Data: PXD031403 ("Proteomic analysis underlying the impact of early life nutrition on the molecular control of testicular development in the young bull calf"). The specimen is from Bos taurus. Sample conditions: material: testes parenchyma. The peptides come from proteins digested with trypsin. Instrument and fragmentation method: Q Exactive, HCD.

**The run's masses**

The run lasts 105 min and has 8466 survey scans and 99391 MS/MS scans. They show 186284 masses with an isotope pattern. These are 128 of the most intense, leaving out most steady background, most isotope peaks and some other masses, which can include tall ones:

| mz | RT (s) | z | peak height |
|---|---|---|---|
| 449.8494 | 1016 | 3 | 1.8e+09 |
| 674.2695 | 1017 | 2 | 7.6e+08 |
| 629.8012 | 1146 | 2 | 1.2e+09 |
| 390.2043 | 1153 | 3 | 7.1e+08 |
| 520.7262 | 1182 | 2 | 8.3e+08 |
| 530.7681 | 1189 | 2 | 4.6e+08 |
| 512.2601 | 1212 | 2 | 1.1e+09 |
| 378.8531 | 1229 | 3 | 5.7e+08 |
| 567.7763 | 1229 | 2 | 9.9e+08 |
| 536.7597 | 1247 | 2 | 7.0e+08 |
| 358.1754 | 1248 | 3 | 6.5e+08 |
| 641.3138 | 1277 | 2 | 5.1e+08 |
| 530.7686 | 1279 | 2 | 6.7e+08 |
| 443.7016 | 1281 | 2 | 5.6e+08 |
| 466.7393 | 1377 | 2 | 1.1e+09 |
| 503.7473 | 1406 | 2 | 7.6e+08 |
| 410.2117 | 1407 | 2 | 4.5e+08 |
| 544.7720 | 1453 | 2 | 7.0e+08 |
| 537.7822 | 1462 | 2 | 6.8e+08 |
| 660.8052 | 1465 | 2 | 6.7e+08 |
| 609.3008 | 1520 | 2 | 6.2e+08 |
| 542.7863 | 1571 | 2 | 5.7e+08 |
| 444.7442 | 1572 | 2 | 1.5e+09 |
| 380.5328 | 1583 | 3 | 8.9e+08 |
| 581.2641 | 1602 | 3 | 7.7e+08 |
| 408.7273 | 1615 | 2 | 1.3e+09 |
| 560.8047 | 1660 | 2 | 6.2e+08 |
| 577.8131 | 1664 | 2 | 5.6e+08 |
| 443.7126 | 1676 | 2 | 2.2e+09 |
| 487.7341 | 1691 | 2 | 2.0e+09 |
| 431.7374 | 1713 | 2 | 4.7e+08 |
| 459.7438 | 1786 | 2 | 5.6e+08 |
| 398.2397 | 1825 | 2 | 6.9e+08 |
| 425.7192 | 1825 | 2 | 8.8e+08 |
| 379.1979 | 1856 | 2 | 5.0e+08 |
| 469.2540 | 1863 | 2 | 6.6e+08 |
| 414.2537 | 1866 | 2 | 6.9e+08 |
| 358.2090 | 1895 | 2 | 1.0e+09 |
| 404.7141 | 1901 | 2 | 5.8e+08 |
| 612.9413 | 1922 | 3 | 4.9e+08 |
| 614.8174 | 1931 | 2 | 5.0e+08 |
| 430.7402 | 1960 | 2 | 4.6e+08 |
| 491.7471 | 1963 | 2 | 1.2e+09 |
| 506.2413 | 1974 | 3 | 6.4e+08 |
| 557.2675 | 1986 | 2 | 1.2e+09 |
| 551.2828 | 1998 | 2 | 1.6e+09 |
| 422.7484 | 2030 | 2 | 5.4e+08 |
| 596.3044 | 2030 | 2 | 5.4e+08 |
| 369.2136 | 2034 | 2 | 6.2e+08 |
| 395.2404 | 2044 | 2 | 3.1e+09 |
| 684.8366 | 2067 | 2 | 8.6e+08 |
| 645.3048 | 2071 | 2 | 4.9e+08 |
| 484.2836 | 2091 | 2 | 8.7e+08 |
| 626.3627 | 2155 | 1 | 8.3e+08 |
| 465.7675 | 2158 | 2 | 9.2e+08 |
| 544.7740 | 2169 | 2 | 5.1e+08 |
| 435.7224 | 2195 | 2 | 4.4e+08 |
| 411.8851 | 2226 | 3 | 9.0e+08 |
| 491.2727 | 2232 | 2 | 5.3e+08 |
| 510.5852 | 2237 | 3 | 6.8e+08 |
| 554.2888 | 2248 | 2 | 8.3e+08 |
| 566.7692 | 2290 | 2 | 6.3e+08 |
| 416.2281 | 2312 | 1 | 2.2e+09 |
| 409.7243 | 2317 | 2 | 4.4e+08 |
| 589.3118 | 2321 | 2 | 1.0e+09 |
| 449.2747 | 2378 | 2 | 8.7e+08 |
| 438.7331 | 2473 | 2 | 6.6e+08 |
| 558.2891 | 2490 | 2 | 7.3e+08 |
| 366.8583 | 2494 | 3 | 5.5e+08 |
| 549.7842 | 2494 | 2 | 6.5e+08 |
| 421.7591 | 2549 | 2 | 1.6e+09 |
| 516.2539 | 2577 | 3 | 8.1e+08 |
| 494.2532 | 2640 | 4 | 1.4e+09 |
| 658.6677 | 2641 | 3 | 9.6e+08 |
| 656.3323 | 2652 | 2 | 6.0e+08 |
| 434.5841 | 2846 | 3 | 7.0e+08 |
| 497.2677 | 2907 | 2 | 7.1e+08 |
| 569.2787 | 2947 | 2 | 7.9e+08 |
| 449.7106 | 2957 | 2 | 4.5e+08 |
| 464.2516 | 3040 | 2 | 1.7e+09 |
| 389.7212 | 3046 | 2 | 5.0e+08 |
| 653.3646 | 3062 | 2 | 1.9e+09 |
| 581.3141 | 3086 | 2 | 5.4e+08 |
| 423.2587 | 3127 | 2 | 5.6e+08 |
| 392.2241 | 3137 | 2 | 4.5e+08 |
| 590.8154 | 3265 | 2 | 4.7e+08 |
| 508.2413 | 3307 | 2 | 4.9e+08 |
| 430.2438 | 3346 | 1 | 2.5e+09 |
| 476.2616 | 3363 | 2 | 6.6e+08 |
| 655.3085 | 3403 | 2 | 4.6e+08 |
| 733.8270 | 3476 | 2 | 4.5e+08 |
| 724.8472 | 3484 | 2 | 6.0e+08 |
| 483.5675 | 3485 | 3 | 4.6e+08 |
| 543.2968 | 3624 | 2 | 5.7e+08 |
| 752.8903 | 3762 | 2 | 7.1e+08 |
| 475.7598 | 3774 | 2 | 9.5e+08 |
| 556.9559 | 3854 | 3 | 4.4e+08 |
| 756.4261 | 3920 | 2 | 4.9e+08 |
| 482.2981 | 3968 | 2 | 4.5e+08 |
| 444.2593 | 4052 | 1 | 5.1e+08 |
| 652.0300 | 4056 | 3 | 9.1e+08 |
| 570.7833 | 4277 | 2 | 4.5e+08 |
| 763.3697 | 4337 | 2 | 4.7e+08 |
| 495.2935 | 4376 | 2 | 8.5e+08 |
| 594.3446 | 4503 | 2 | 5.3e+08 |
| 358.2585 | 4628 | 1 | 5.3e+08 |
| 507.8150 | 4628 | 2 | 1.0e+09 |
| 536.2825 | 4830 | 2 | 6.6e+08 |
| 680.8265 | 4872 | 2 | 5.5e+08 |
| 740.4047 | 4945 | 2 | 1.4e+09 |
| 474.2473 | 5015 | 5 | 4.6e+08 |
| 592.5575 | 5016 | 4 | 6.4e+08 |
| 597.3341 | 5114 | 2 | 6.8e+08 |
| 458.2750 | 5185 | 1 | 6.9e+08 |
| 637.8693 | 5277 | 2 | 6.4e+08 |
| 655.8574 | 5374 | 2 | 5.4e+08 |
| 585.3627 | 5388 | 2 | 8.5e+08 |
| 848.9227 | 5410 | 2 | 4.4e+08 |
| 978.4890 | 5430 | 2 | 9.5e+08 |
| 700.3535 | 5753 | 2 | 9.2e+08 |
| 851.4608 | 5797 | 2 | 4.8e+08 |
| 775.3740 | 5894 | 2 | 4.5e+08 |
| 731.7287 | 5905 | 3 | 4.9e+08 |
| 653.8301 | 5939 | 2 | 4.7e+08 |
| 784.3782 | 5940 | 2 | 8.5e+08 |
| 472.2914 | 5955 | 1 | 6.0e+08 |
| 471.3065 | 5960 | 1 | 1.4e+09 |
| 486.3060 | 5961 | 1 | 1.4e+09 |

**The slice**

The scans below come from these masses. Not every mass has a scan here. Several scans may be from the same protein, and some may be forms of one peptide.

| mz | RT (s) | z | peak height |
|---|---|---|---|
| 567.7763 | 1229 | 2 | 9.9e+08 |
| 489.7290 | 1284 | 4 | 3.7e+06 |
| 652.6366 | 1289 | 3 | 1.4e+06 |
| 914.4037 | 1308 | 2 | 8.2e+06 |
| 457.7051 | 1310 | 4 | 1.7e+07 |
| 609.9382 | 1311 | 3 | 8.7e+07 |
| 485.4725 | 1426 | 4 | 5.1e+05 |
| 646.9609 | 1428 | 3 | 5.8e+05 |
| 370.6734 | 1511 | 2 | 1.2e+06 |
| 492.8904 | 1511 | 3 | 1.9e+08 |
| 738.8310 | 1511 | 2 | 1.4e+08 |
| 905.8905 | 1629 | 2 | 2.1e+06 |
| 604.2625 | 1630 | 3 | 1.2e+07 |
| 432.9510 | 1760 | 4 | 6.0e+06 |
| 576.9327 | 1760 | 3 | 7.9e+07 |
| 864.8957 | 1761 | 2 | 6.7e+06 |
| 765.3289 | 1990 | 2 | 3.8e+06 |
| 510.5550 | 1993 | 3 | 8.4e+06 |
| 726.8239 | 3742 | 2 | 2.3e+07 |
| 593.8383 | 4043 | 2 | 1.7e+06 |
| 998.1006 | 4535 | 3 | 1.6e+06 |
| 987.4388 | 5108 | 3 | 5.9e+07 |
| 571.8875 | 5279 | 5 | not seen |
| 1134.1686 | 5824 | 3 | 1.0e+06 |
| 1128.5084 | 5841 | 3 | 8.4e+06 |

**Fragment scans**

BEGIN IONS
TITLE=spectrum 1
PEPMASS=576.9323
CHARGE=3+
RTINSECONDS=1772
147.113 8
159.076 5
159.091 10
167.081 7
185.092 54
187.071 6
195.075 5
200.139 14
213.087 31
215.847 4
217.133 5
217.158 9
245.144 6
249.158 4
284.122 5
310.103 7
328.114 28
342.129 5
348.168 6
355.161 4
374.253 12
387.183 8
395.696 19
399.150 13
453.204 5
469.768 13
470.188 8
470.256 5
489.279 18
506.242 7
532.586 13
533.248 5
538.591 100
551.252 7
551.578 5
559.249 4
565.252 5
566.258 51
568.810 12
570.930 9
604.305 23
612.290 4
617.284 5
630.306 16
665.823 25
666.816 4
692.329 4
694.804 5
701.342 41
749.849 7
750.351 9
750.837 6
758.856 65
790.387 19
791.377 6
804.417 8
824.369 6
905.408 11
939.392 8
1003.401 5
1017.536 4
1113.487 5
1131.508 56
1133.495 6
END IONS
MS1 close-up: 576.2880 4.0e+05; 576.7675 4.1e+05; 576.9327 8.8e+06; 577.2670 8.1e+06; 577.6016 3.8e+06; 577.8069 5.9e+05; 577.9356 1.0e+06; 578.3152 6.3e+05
Ranked matches:
  DPDAAKPEDWDDRAK: confident
Ion assignments: 147.113 y1, 159.076 int DA-CO, 159.091 immonium W, 185.092 a2, 187.071 int DA, 195.075 b2-H2O, 200.139 y2-H2O, 213.087 b2, 245.144 y4²⁺, 284.122 int PDA, 310.103 b3-H2O, 328.114 b3, 342.129 int PED, 348.168 b7²⁺, 355.161 int PDAA, 374.253 y3, 387.183 y6-NH3²⁺, 395.696 y6²⁺, 399.150 b4, 453.204 y7²⁺, 470.188 b5, 489.279 y4, 506.242 y13³⁺, 538.591 y14³⁺, 566.258 y9²⁺, 570.930 prec-H2O³⁺, 604.305 y5, 630.306 y10²⁺, 665.823 y11²⁺, 692.329 y12-H2O²⁺, 701.342 y12²⁺, 749.849 y13-H2O²⁺, 750.351 y13-NH3²⁺, 758.856 y13²⁺, 790.387 y6, 824.369 b8, 905.408 y7, 1113.487 y9-H2O, 1131.508 y9

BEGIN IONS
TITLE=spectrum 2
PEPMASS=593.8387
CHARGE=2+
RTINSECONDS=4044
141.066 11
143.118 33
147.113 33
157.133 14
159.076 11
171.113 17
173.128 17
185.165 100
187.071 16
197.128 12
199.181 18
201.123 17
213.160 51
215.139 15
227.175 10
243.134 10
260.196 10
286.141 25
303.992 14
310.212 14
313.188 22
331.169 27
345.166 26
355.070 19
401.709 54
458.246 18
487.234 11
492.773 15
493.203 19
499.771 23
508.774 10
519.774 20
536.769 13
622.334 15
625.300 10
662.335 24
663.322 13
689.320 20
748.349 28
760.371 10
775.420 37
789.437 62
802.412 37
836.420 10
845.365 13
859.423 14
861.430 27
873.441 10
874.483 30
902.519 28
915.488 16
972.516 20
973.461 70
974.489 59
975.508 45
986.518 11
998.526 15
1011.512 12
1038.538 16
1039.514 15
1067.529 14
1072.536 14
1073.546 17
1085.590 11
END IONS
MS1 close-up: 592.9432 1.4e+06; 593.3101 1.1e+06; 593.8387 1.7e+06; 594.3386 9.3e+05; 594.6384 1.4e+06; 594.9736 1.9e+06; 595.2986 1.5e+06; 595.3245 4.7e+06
Ranked matches:
  LAQVISELEGK: leaning
Ion assignments: 147.113 y1, 157.133 a2, 313.188 b3, 492.773 y9-H2O²⁺, 662.335 y6, 775.420 y7, 874.483 y8

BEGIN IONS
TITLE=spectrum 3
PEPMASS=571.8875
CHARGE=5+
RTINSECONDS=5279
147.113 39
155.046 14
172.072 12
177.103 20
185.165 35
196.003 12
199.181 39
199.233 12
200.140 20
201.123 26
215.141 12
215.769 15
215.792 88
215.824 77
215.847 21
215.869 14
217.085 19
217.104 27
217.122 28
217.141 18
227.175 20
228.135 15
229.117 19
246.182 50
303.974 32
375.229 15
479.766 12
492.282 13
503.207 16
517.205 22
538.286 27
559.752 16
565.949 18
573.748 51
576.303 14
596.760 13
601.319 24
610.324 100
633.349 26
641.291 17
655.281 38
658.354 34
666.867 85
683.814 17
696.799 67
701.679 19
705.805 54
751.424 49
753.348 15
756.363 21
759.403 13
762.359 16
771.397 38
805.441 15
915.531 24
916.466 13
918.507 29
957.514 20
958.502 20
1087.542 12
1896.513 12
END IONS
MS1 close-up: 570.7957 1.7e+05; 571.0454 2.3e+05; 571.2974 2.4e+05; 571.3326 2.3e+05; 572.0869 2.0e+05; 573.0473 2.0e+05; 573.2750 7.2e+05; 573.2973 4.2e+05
Ranked matches:
  C[Carbamidomethyl]KDDEFTHLYTLIVRPNNTYEVK: confident
Ion assignments: 147.113 y1, 246.182 y2, 375.229 y3, 517.205 b8²⁺, 538.286 y4, 573.748 b9²⁺, 601.319 y10-H2O²⁺, 610.324 y10²⁺, 655.281 b10²⁺, 658.354 y11-NH3²⁺, 666.867 y11²⁺, 696.799 b11-H2O²⁺, 701.679 b17³⁺, 705.805 b11²⁺, 753.348 b12-H2O²⁺

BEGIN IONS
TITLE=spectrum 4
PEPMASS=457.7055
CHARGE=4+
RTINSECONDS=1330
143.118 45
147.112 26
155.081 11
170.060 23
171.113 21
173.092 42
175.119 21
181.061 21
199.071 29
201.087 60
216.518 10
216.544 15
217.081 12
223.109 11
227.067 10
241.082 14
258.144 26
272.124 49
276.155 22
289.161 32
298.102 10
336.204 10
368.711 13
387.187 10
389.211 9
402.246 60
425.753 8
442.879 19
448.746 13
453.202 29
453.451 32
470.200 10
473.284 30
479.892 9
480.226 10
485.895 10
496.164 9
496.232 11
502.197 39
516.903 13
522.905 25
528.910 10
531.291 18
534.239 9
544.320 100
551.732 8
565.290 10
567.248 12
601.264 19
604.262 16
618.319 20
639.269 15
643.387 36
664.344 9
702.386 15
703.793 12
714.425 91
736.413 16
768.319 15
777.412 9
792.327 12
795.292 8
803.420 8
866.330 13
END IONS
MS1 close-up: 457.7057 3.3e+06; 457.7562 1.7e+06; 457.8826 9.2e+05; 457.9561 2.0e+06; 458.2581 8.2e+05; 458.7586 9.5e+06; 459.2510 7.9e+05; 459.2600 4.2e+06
Ranked matches:
  QDEEQRLHEEEEEK: confident
Ion assignments: 147.112 y1, 227.067 b2-NH3, 258.144 y2-H2O, 276.155 y2, 387.187 y3-H2O, 442.879 y10³⁺, 453.202 prec-H2O⁴⁺, 453.451 prec-NH3⁴⁺, 485.895 y11³⁺, 528.910 y12³⁺, 534.239 y4, 567.248 y13³⁺, 639.269 b10-NH3²⁺, 703.793 b11-NH3²⁺, 768.319 b6-H2O, 792.327 y6
Probably co-isolated: AEAVAAVQR [z=2] - 175.119 y1, 201.087 b2, 272.124 b3, 402.246 y3, 473.284 y4, 544.320 y5, 643.387 y6, 714.425 y7

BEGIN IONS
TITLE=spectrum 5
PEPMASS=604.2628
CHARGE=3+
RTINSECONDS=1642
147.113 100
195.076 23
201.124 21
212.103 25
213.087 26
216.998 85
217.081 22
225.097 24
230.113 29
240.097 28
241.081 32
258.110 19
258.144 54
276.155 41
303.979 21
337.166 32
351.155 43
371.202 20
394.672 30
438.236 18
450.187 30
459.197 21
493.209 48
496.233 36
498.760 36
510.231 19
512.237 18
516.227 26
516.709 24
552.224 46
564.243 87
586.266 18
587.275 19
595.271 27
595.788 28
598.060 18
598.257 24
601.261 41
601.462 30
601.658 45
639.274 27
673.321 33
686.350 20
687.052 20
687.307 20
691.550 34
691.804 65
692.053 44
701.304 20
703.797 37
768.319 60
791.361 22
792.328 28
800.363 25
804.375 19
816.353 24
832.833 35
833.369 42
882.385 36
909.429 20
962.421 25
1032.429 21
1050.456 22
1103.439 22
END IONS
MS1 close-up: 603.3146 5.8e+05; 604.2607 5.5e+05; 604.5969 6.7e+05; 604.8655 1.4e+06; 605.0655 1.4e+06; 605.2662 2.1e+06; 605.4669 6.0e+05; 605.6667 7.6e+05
Relative to scan 4, the neutral mass is about 17.03 Da lighter. Recurring here: that scan's y1, y2 and y6.
Ranked matches:
  [Gln->pyro-Glu]-QDEEQRLHEEEEEK: fairly confident
Ion assignments: 147.113 y1, 258.144 y2-H2O, 276.155 y2, 510.231 b8²⁺, 516.227 y4-H2O, 598.257 prec-H2O³⁺, 639.274 b10²⁺, 703.797 b11²⁺, 768.319 b12²⁺, 792.328 y6, 832.833 b13²⁺, 882.385 b7

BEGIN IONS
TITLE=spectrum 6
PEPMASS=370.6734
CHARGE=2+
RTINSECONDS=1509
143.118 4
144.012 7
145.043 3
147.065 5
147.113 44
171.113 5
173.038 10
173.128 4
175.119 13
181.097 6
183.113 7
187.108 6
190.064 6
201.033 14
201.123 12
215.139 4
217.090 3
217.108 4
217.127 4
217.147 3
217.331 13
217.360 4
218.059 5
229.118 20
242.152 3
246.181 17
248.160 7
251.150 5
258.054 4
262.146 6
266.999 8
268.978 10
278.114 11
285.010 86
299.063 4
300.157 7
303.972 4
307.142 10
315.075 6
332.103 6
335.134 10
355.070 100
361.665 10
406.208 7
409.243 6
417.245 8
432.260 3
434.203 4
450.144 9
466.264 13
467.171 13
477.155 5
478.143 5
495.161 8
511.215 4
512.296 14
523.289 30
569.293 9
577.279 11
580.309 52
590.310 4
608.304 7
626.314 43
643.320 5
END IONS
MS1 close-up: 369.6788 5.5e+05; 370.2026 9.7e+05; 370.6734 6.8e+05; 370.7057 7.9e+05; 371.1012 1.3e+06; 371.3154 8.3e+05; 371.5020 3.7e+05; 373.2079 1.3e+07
Ranked matches:
  C[Carbamidomethyl]GGGYVK: confident
Ion assignments: 147.113 y1, 190.064 a2, 218.059 b2, 246.181 y2, 262.146 y5²⁺, 278.114 int GGY, 332.103 b4, 335.134 int GGGY, 361.665 prec-H2O²⁺, 409.243 y3, 466.264 y4, 467.171 a5, 477.155 b5-H2O, 495.161 b5, 523.289 y5, 580.309 y6

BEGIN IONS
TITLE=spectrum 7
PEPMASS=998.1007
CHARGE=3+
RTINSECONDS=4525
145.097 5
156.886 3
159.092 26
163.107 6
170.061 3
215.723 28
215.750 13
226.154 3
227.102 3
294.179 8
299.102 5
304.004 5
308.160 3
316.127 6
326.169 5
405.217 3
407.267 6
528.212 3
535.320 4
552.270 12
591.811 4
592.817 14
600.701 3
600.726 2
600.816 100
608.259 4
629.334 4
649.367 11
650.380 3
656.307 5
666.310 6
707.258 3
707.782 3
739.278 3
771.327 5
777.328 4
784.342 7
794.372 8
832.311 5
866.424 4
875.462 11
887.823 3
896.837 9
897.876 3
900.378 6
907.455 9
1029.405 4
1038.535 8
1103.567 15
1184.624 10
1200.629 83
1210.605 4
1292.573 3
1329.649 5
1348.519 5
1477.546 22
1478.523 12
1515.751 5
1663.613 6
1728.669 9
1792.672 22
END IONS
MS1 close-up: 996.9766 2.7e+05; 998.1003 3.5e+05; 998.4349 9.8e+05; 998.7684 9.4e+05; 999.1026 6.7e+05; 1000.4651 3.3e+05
Ranked matches: unidentified

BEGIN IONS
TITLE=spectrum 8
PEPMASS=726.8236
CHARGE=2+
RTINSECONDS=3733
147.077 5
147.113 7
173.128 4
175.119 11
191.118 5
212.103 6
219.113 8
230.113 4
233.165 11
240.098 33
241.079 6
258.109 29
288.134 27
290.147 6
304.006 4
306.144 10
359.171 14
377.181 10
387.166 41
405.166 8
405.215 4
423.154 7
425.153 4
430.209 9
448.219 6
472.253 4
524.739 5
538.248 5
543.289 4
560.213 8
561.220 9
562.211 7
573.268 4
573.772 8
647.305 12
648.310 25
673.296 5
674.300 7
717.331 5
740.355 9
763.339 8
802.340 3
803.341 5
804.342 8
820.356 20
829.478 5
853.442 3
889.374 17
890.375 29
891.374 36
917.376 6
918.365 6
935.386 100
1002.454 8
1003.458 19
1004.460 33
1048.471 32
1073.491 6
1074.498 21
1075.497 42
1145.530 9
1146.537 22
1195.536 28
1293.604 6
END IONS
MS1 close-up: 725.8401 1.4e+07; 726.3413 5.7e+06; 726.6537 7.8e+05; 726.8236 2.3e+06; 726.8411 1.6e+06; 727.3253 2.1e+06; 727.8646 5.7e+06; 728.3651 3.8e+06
Ranked matches:
  EQFLDGDGWTER: confident
Ion assignments: 175.119 y1, 230.113 a2, 240.098 b2-H2O, 241.079 b2-NH3, 258.109 b2, 288.134 int WT, 377.181 a3, 387.166 b3-H2O, 524.739 y9²⁺, 648.310 y5, 763.339 y6, 802.340 y7-H2O, 820.356 y7, 917.376 y8-H2O, 918.365 y8-NH3, 935.386 y8, 1048.471 y9, 1195.536 y10

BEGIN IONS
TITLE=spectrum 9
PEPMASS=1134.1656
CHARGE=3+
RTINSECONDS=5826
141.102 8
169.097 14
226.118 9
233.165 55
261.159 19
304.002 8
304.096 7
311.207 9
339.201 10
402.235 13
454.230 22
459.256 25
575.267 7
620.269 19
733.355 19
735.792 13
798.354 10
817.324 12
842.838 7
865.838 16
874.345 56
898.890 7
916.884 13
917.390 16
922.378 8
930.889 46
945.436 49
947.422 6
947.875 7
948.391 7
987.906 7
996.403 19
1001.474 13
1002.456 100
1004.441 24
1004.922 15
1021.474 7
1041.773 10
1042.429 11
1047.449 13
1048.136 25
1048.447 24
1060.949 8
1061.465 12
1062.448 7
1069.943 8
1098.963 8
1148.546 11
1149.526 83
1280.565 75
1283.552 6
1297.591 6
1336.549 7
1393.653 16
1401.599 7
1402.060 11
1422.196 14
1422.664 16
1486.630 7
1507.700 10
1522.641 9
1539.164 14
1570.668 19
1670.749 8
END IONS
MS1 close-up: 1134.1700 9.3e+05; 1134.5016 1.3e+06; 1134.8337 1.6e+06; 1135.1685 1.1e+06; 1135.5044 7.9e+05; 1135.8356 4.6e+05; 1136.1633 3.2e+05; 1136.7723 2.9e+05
Ranked matches: no reliable match

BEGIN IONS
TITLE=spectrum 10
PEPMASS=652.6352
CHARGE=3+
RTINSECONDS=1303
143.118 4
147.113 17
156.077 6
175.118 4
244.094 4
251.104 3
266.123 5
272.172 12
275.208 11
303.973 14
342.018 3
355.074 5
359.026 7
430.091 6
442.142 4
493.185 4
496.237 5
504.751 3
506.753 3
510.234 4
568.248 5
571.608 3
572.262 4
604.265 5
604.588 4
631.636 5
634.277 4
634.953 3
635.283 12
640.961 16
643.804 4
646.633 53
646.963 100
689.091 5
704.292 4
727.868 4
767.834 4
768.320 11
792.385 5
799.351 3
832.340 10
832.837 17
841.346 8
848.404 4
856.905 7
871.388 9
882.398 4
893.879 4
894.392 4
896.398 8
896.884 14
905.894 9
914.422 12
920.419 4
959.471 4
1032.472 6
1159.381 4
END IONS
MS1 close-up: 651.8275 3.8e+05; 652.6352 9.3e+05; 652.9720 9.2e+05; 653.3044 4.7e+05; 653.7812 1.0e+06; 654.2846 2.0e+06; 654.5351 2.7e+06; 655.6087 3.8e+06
Compared with scan 4, the neutral mass is about 128.09 Da heavier. Shared peaks include scan 4's y1. Shifted by that mass, divided by the ion's charge: scan 4's y6 to 920.419 (y7 here), y12³⁺ to 571.608 (y13³⁺ here).
Ranked matches:
  QDEEQRLHEEEEEKK: confident
Ion assignments: 147.113 y1, 244.094 b2, 275.208 y2, 510.234 b8-NH3²⁺, 571.608 y13³⁺, 646.633 prec-H2O³⁺, 646.963 prec-NH3³⁺, 727.868 y11²⁺, 767.834 b12-H2O²⁺, 768.320 b6-H2O, 792.385 y12²⁺, 832.340 b13-H2O²⁺, 832.837 b13-NH3²⁺, 841.346 b13²⁺, 848.404 y13-NH3²⁺, 856.905 y13²⁺, 882.398 b7-NH3, 896.398 b14-H2O²⁺, 896.884 b14-NH3²⁺, 914.422 y14²⁺, 920.419 y7

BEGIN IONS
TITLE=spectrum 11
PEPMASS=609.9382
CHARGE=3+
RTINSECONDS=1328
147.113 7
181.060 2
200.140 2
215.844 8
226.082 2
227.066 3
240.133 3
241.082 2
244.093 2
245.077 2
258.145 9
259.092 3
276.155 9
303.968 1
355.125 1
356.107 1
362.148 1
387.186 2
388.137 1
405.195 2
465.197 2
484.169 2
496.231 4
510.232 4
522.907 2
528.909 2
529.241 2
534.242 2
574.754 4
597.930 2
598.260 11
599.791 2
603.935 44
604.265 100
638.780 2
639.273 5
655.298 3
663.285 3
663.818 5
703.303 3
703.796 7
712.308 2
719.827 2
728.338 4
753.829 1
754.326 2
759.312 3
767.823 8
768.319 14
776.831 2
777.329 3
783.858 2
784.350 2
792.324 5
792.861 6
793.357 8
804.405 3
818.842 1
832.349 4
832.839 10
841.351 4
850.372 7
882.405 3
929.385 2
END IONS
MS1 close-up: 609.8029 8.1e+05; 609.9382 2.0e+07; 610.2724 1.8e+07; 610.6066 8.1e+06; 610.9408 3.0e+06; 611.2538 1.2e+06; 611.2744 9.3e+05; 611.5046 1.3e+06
The same neutral mass as scan 4, in a different charge state and at about the same time. Recurring here: that scan's y1, y2, y4, y6 and y12³⁺.
Ranked matches:
  QDEEQRLHEEEEEK: confident
Ion assignments: 147.113 y1, 226.082 b2-H2O, 227.066 b2-NH3, 241.082 int EE-H2O, 244.093 b2, 245.077 int DE, 258.145 y2-H2O, 259.092 int EE, 276.155 y2, 355.125 b3-H2O, 356.107 b3-NH3, 387.186 y3-H2O, 388.137 int EEE, 405.195 y3, 465.197 y7²⁺, 484.169 b4-H2O, 510.232 b8-NH3²⁺, 528.909 y12³⁺, 529.241 y12³⁺ 13C, 534.242 y4, 574.754 b9-NH3²⁺, 599.791 y9²⁺, 603.935 prec-H2O³⁺, 604.265 prec-NH3³⁺, 638.780 b10-H2O²⁺, 639.273 b10-NH3²⁺, 655.298 y10-NH3²⁺, 663.285 y5, 663.818 y10²⁺, 703.303 b11-H2O²⁺, 703.796 b11-NH3²⁺, 712.308 b11²⁺, 719.827 y11-NH3²⁺, 728.338 y11²⁺, 767.823 b12-H2O²⁺, 768.319 b6-H2O, 776.831 b12²⁺, 777.329 b12²⁺ 13C, 783.858 y12-H2O²⁺, 784.350 y12-NH3²⁺, 792.324 y6, 792.861 y12²⁺, 793.357 y12²⁺ 13C, 832.349 b13-H2O²⁺, 832.839 b13-NH3²⁺, 841.351 b13²⁺, 850.372 y13²⁺, 882.405 b7-NH3, 929.385 y7

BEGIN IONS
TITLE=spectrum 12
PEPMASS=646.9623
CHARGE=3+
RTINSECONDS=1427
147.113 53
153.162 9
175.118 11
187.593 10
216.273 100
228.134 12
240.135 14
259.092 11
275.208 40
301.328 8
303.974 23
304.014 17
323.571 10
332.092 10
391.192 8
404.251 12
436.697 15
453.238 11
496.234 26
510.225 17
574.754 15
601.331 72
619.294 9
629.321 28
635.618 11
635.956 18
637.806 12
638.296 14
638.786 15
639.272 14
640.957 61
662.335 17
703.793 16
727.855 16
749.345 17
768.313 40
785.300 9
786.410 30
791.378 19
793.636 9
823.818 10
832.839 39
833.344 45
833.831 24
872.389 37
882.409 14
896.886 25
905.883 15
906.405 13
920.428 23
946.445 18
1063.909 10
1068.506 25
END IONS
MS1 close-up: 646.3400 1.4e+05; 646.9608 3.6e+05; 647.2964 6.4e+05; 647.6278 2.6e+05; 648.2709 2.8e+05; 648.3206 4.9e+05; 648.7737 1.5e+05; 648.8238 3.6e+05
Relative to scan 10, this peptide measures about 17.02 Da lighter. The peaks in common include that scan's y1, y2, y7 and y11²⁺. Shifted by that mass, divided by the ion's charge: scan 10's b13²⁺ to 832.839.
Ranked matches:
  [Gln->pyro-Glu]-QDEEQRLHEEEEEKK: confident
Ion assignments: 147.113 y1, 275.208 y2, 404.251 y3, 510.225 b8²⁺, 574.754 b9²⁺, 639.272 b10²⁺, 640.957 prec-H2O³⁺, 662.335 y5, 703.793 b11²⁺, 727.855 y11²⁺, 768.313 b12²⁺, 791.378 y6, 832.839 b13²⁺, 833.344 b13²⁺ 13C, 896.886 b14²⁺, 920.428 y7

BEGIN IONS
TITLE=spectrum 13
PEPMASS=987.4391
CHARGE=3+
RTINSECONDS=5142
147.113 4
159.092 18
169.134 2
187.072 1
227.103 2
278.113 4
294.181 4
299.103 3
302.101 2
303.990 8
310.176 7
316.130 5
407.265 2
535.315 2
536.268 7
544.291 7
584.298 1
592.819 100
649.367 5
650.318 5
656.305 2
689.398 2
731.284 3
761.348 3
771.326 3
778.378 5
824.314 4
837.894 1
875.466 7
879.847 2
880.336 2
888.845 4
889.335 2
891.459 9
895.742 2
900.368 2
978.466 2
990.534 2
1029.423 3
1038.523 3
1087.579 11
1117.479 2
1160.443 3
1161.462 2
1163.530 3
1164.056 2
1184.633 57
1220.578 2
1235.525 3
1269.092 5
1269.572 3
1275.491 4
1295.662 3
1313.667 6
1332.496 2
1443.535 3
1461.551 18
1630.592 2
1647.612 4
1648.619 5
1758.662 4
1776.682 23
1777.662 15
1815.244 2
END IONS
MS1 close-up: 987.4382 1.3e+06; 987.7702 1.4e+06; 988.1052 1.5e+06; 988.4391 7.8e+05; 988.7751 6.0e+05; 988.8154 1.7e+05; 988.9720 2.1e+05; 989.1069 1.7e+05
Ranked matches:
  KPEDWDEEMDGEWEPPVIQNPEYK: confident
Ion assignments: 147.113 y1, 159.092 immonium W, 187.072 int GE, 227.103 b4-NH3²⁺, 294.181 int PPV, 302.101 int DGE, 310.176 y2, 316.130 int EW, 407.265 int PPVI, 536.268 y4, 544.291 y9²⁺, 584.298 y10-NH3²⁺, 592.819 y10²⁺, 649.367 int PPVIQN, 650.318 y5, 656.305 b5, 731.284 b12²⁺, 761.348 y6-NH3, 771.326 b6, 778.378 y6, 824.314 b13²⁺, 879.847 b14-H2O²⁺, 880.336 b14-NH3²⁺, 888.845 b14²⁺, 891.459 y7, 900.368 b7, 990.534 y8, 1029.423 b8, 1087.579 y9, 1160.443 b9, 1184.633 y10, 1275.491 b10, 1295.662 y11-H2O, 1313.667 y11, 1332.496 b11, 1443.535 b12-H2O, 1461.551 b12, 1630.592 b13-NH3, 1647.612 b13, 1648.619 b13 13C, 1758.662 b14-H2O, 1776.682 b14

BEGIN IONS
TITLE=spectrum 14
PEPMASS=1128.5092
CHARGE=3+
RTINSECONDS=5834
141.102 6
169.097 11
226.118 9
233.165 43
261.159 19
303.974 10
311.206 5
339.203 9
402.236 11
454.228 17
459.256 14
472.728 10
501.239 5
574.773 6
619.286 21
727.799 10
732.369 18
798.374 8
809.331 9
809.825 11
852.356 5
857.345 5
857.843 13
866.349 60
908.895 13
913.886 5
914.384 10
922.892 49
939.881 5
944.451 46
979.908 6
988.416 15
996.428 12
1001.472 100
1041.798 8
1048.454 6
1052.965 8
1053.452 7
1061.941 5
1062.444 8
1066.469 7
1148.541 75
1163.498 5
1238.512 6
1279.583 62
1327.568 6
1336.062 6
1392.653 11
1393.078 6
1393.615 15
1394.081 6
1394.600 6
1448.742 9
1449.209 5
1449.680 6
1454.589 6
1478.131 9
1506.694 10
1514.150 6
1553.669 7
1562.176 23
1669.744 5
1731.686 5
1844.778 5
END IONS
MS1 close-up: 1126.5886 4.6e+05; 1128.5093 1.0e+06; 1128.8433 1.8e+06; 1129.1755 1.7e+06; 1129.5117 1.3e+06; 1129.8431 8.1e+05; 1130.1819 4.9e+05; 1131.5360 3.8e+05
Ranked matches:
  LFPAGLDQTDMHGDSEYNIMFGPDIC[Carbamidomethyl]GPGTK: confident
Ion assignments: 141.102 int PA-CO, 169.097 int PA, 226.118 int PAG, 233.165 a2, 261.159 b2, 339.203 int PAGL, 402.236 y4, 454.228 int PAGLD, 459.256 y5, 472.728 y9²⁺, 501.239 y10²⁺, 574.773 y11²⁺, 619.286 y6, 732.369 y7, 944.451 y9, 996.428 b18²⁺, 1001.472 y10, 1052.965 b19²⁺, 1148.541 y11, 1163.498 y21²⁺, 1279.583 y12, 1392.653 y13, 1393.078 y25²⁺, 1478.131 y27²⁺, 1506.694 y14, 1553.669 y29-NH3²⁺, 1562.176 y29²⁺

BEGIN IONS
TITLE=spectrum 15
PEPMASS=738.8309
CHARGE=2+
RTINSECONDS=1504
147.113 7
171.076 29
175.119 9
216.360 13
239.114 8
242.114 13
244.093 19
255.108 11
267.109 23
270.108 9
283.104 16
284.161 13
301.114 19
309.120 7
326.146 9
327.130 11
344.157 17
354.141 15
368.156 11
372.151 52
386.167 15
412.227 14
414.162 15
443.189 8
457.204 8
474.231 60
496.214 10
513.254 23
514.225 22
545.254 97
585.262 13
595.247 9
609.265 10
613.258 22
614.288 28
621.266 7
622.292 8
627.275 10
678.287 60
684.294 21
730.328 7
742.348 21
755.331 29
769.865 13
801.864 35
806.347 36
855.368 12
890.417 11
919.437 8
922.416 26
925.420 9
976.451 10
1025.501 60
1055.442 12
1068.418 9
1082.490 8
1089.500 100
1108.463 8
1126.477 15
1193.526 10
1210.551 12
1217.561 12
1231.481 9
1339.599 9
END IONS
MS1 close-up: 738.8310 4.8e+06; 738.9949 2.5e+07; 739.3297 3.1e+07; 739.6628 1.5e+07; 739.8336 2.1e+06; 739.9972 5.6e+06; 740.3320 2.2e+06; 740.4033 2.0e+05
Against scan 6, this peptide measures about 736.32 Da heavier. The two peak together, so the shorter may have broken off the longer in the ion source. Recurring here: that scan's y1. Shifted by that mass: scan 6's b4 to 1068.418 (b10 here), b5 to 1231.481 (b11 here).
Ranked matches:
  HEQNIDC[Carbamidomethyl]GGGYVK: fairly confident
Ion assignments: 147.113 y1, 239.114 a2, 267.109 b2, 622.292 b5, 855.368 y8, 1068.418 b10, 1082.490 y10, 1193.526 y11-NH3, 1210.551 y11, 1231.481 b11, 1339.599 y12

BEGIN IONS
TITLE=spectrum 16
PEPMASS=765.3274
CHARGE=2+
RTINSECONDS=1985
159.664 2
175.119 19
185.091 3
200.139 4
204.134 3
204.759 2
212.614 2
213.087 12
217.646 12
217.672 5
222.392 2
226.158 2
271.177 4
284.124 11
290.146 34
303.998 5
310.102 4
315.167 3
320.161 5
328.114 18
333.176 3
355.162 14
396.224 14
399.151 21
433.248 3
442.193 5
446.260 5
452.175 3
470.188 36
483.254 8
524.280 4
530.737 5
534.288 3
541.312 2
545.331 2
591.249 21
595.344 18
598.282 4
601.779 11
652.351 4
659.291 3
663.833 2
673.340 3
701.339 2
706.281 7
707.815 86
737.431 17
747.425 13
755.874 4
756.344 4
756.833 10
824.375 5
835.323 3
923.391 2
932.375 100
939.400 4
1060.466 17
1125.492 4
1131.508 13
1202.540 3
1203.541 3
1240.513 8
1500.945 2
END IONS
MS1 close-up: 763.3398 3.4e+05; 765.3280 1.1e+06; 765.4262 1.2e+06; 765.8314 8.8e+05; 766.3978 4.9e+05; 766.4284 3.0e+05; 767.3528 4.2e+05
Relative to scan 1, the neutral mass is about 199.13 Da lighter. Recurring here: scan 1's b2, b3, b4, b5 and b8. Moved by the same mass: that scan's y3 to 175.119 (y1 here), y4 to 290.146 (y2 here), y6 to 591.249 (y4 here), y7 to 706.281 (y5 here), y9 to 932.375 (y7 here).
Ranked matches:
  DPDAAKPEDWDDR: confident
Ion assignments: 175.119 y1, 185.091 a2, 200.139 int AK, 213.087 b2, 271.177 int AAK, 284.124 int PDA, 290.146 y2, 310.102 b3-H2O, 328.114 b3, 355.162 int PDAA, 399.151 b4, 442.193 a5, 452.175 b5-H2O, 470.188 b5, 483.254 int PDAAK, 530.737 y8²⁺, 591.249 y4, 598.282 b6, 601.779 y10²⁺, 659.291 y11²⁺, 706.281 y5, 707.815 y12²⁺, 824.375 b8, 835.323 y6, 932.375 y7, 939.400 b9, 1060.466 y8, 1125.492 b10, 1131.508 y9, 1202.540 y10, 1203.541 y10 13C, 1240.513 b11

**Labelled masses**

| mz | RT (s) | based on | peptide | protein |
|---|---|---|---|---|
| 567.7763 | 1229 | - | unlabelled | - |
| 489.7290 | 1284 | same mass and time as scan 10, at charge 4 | QDEEQRLHEEEEEKK | CALR |
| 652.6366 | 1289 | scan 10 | QDEEQRLHEEEEEKK | CALR |
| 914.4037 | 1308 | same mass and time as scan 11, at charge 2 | QDEEQRLHEEEEEK | CALR |
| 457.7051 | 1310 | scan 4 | QDEEQRLHEEEEEK | CALR |
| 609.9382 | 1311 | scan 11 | QDEEQRLHEEEEEK | CALR |
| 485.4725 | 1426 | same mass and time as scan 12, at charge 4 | [Gln->pyro-Glu]-QDEEQRLHEEEEEKK | CALR |
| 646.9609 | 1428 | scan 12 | [Gln->pyro-Glu]-QDEEQRLHEEEEEKK | CALR |
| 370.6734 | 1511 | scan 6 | C[Carbamidomethyl]GGGYVK | CALR |
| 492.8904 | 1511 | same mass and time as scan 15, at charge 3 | HEQNIDC[Carbamidomethyl]GGGYVK | CALR |
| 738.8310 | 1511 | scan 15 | HEQNIDC[Carbamidomethyl]GGGYVK | CALR |
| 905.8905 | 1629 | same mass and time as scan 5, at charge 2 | [Gln->pyro-Glu]-QDEEQRLHEEEEEK | CALR |
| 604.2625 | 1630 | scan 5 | [Gln->pyro-Glu]-QDEEQRLHEEEEEK | CALR |
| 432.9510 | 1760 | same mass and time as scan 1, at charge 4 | DPDAAKPEDWDDRAK | CALR |
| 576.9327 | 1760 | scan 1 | DPDAAKPEDWDDRAK | CALR |
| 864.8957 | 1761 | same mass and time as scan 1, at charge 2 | DPDAAKPEDWDDRAK | CALR |
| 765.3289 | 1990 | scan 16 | DPDAAKPEDWDDR | CALR |
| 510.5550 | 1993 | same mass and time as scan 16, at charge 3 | DPDAAKPEDWDDR | CALR |
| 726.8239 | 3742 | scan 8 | EQFLDGDGWTER | CALR |
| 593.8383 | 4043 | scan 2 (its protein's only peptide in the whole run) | LAQVISELEGK (uncertain) | TRIM26, if the peptide is right (rests on one peptide) |
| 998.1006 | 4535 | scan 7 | unlabelled | - |
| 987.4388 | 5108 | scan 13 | KPEDWDEEMDGEWEPPVIQNPEYK | CALR |
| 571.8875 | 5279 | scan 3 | C[Carbamidomethyl]KDDEFTHLYTLIVRPNNTYEVK | CALR |
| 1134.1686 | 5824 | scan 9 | unlabelled | - |
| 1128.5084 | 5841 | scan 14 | LFPAGLDQTDMHGDSEYNIMFGPDIC[Carbamidomethyl]GPGTK | CALR |

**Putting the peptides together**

- Scans 1, 3, 4, 5, 6, 8, 10, 11, 12, 13, 14, 15 and 16: 10 peptides of Calreticulin (CALR, P52193). These scans cover residues 25-36, 99-142, 163-185, 210-224, 249-272 and 361-375 of its 417 residues.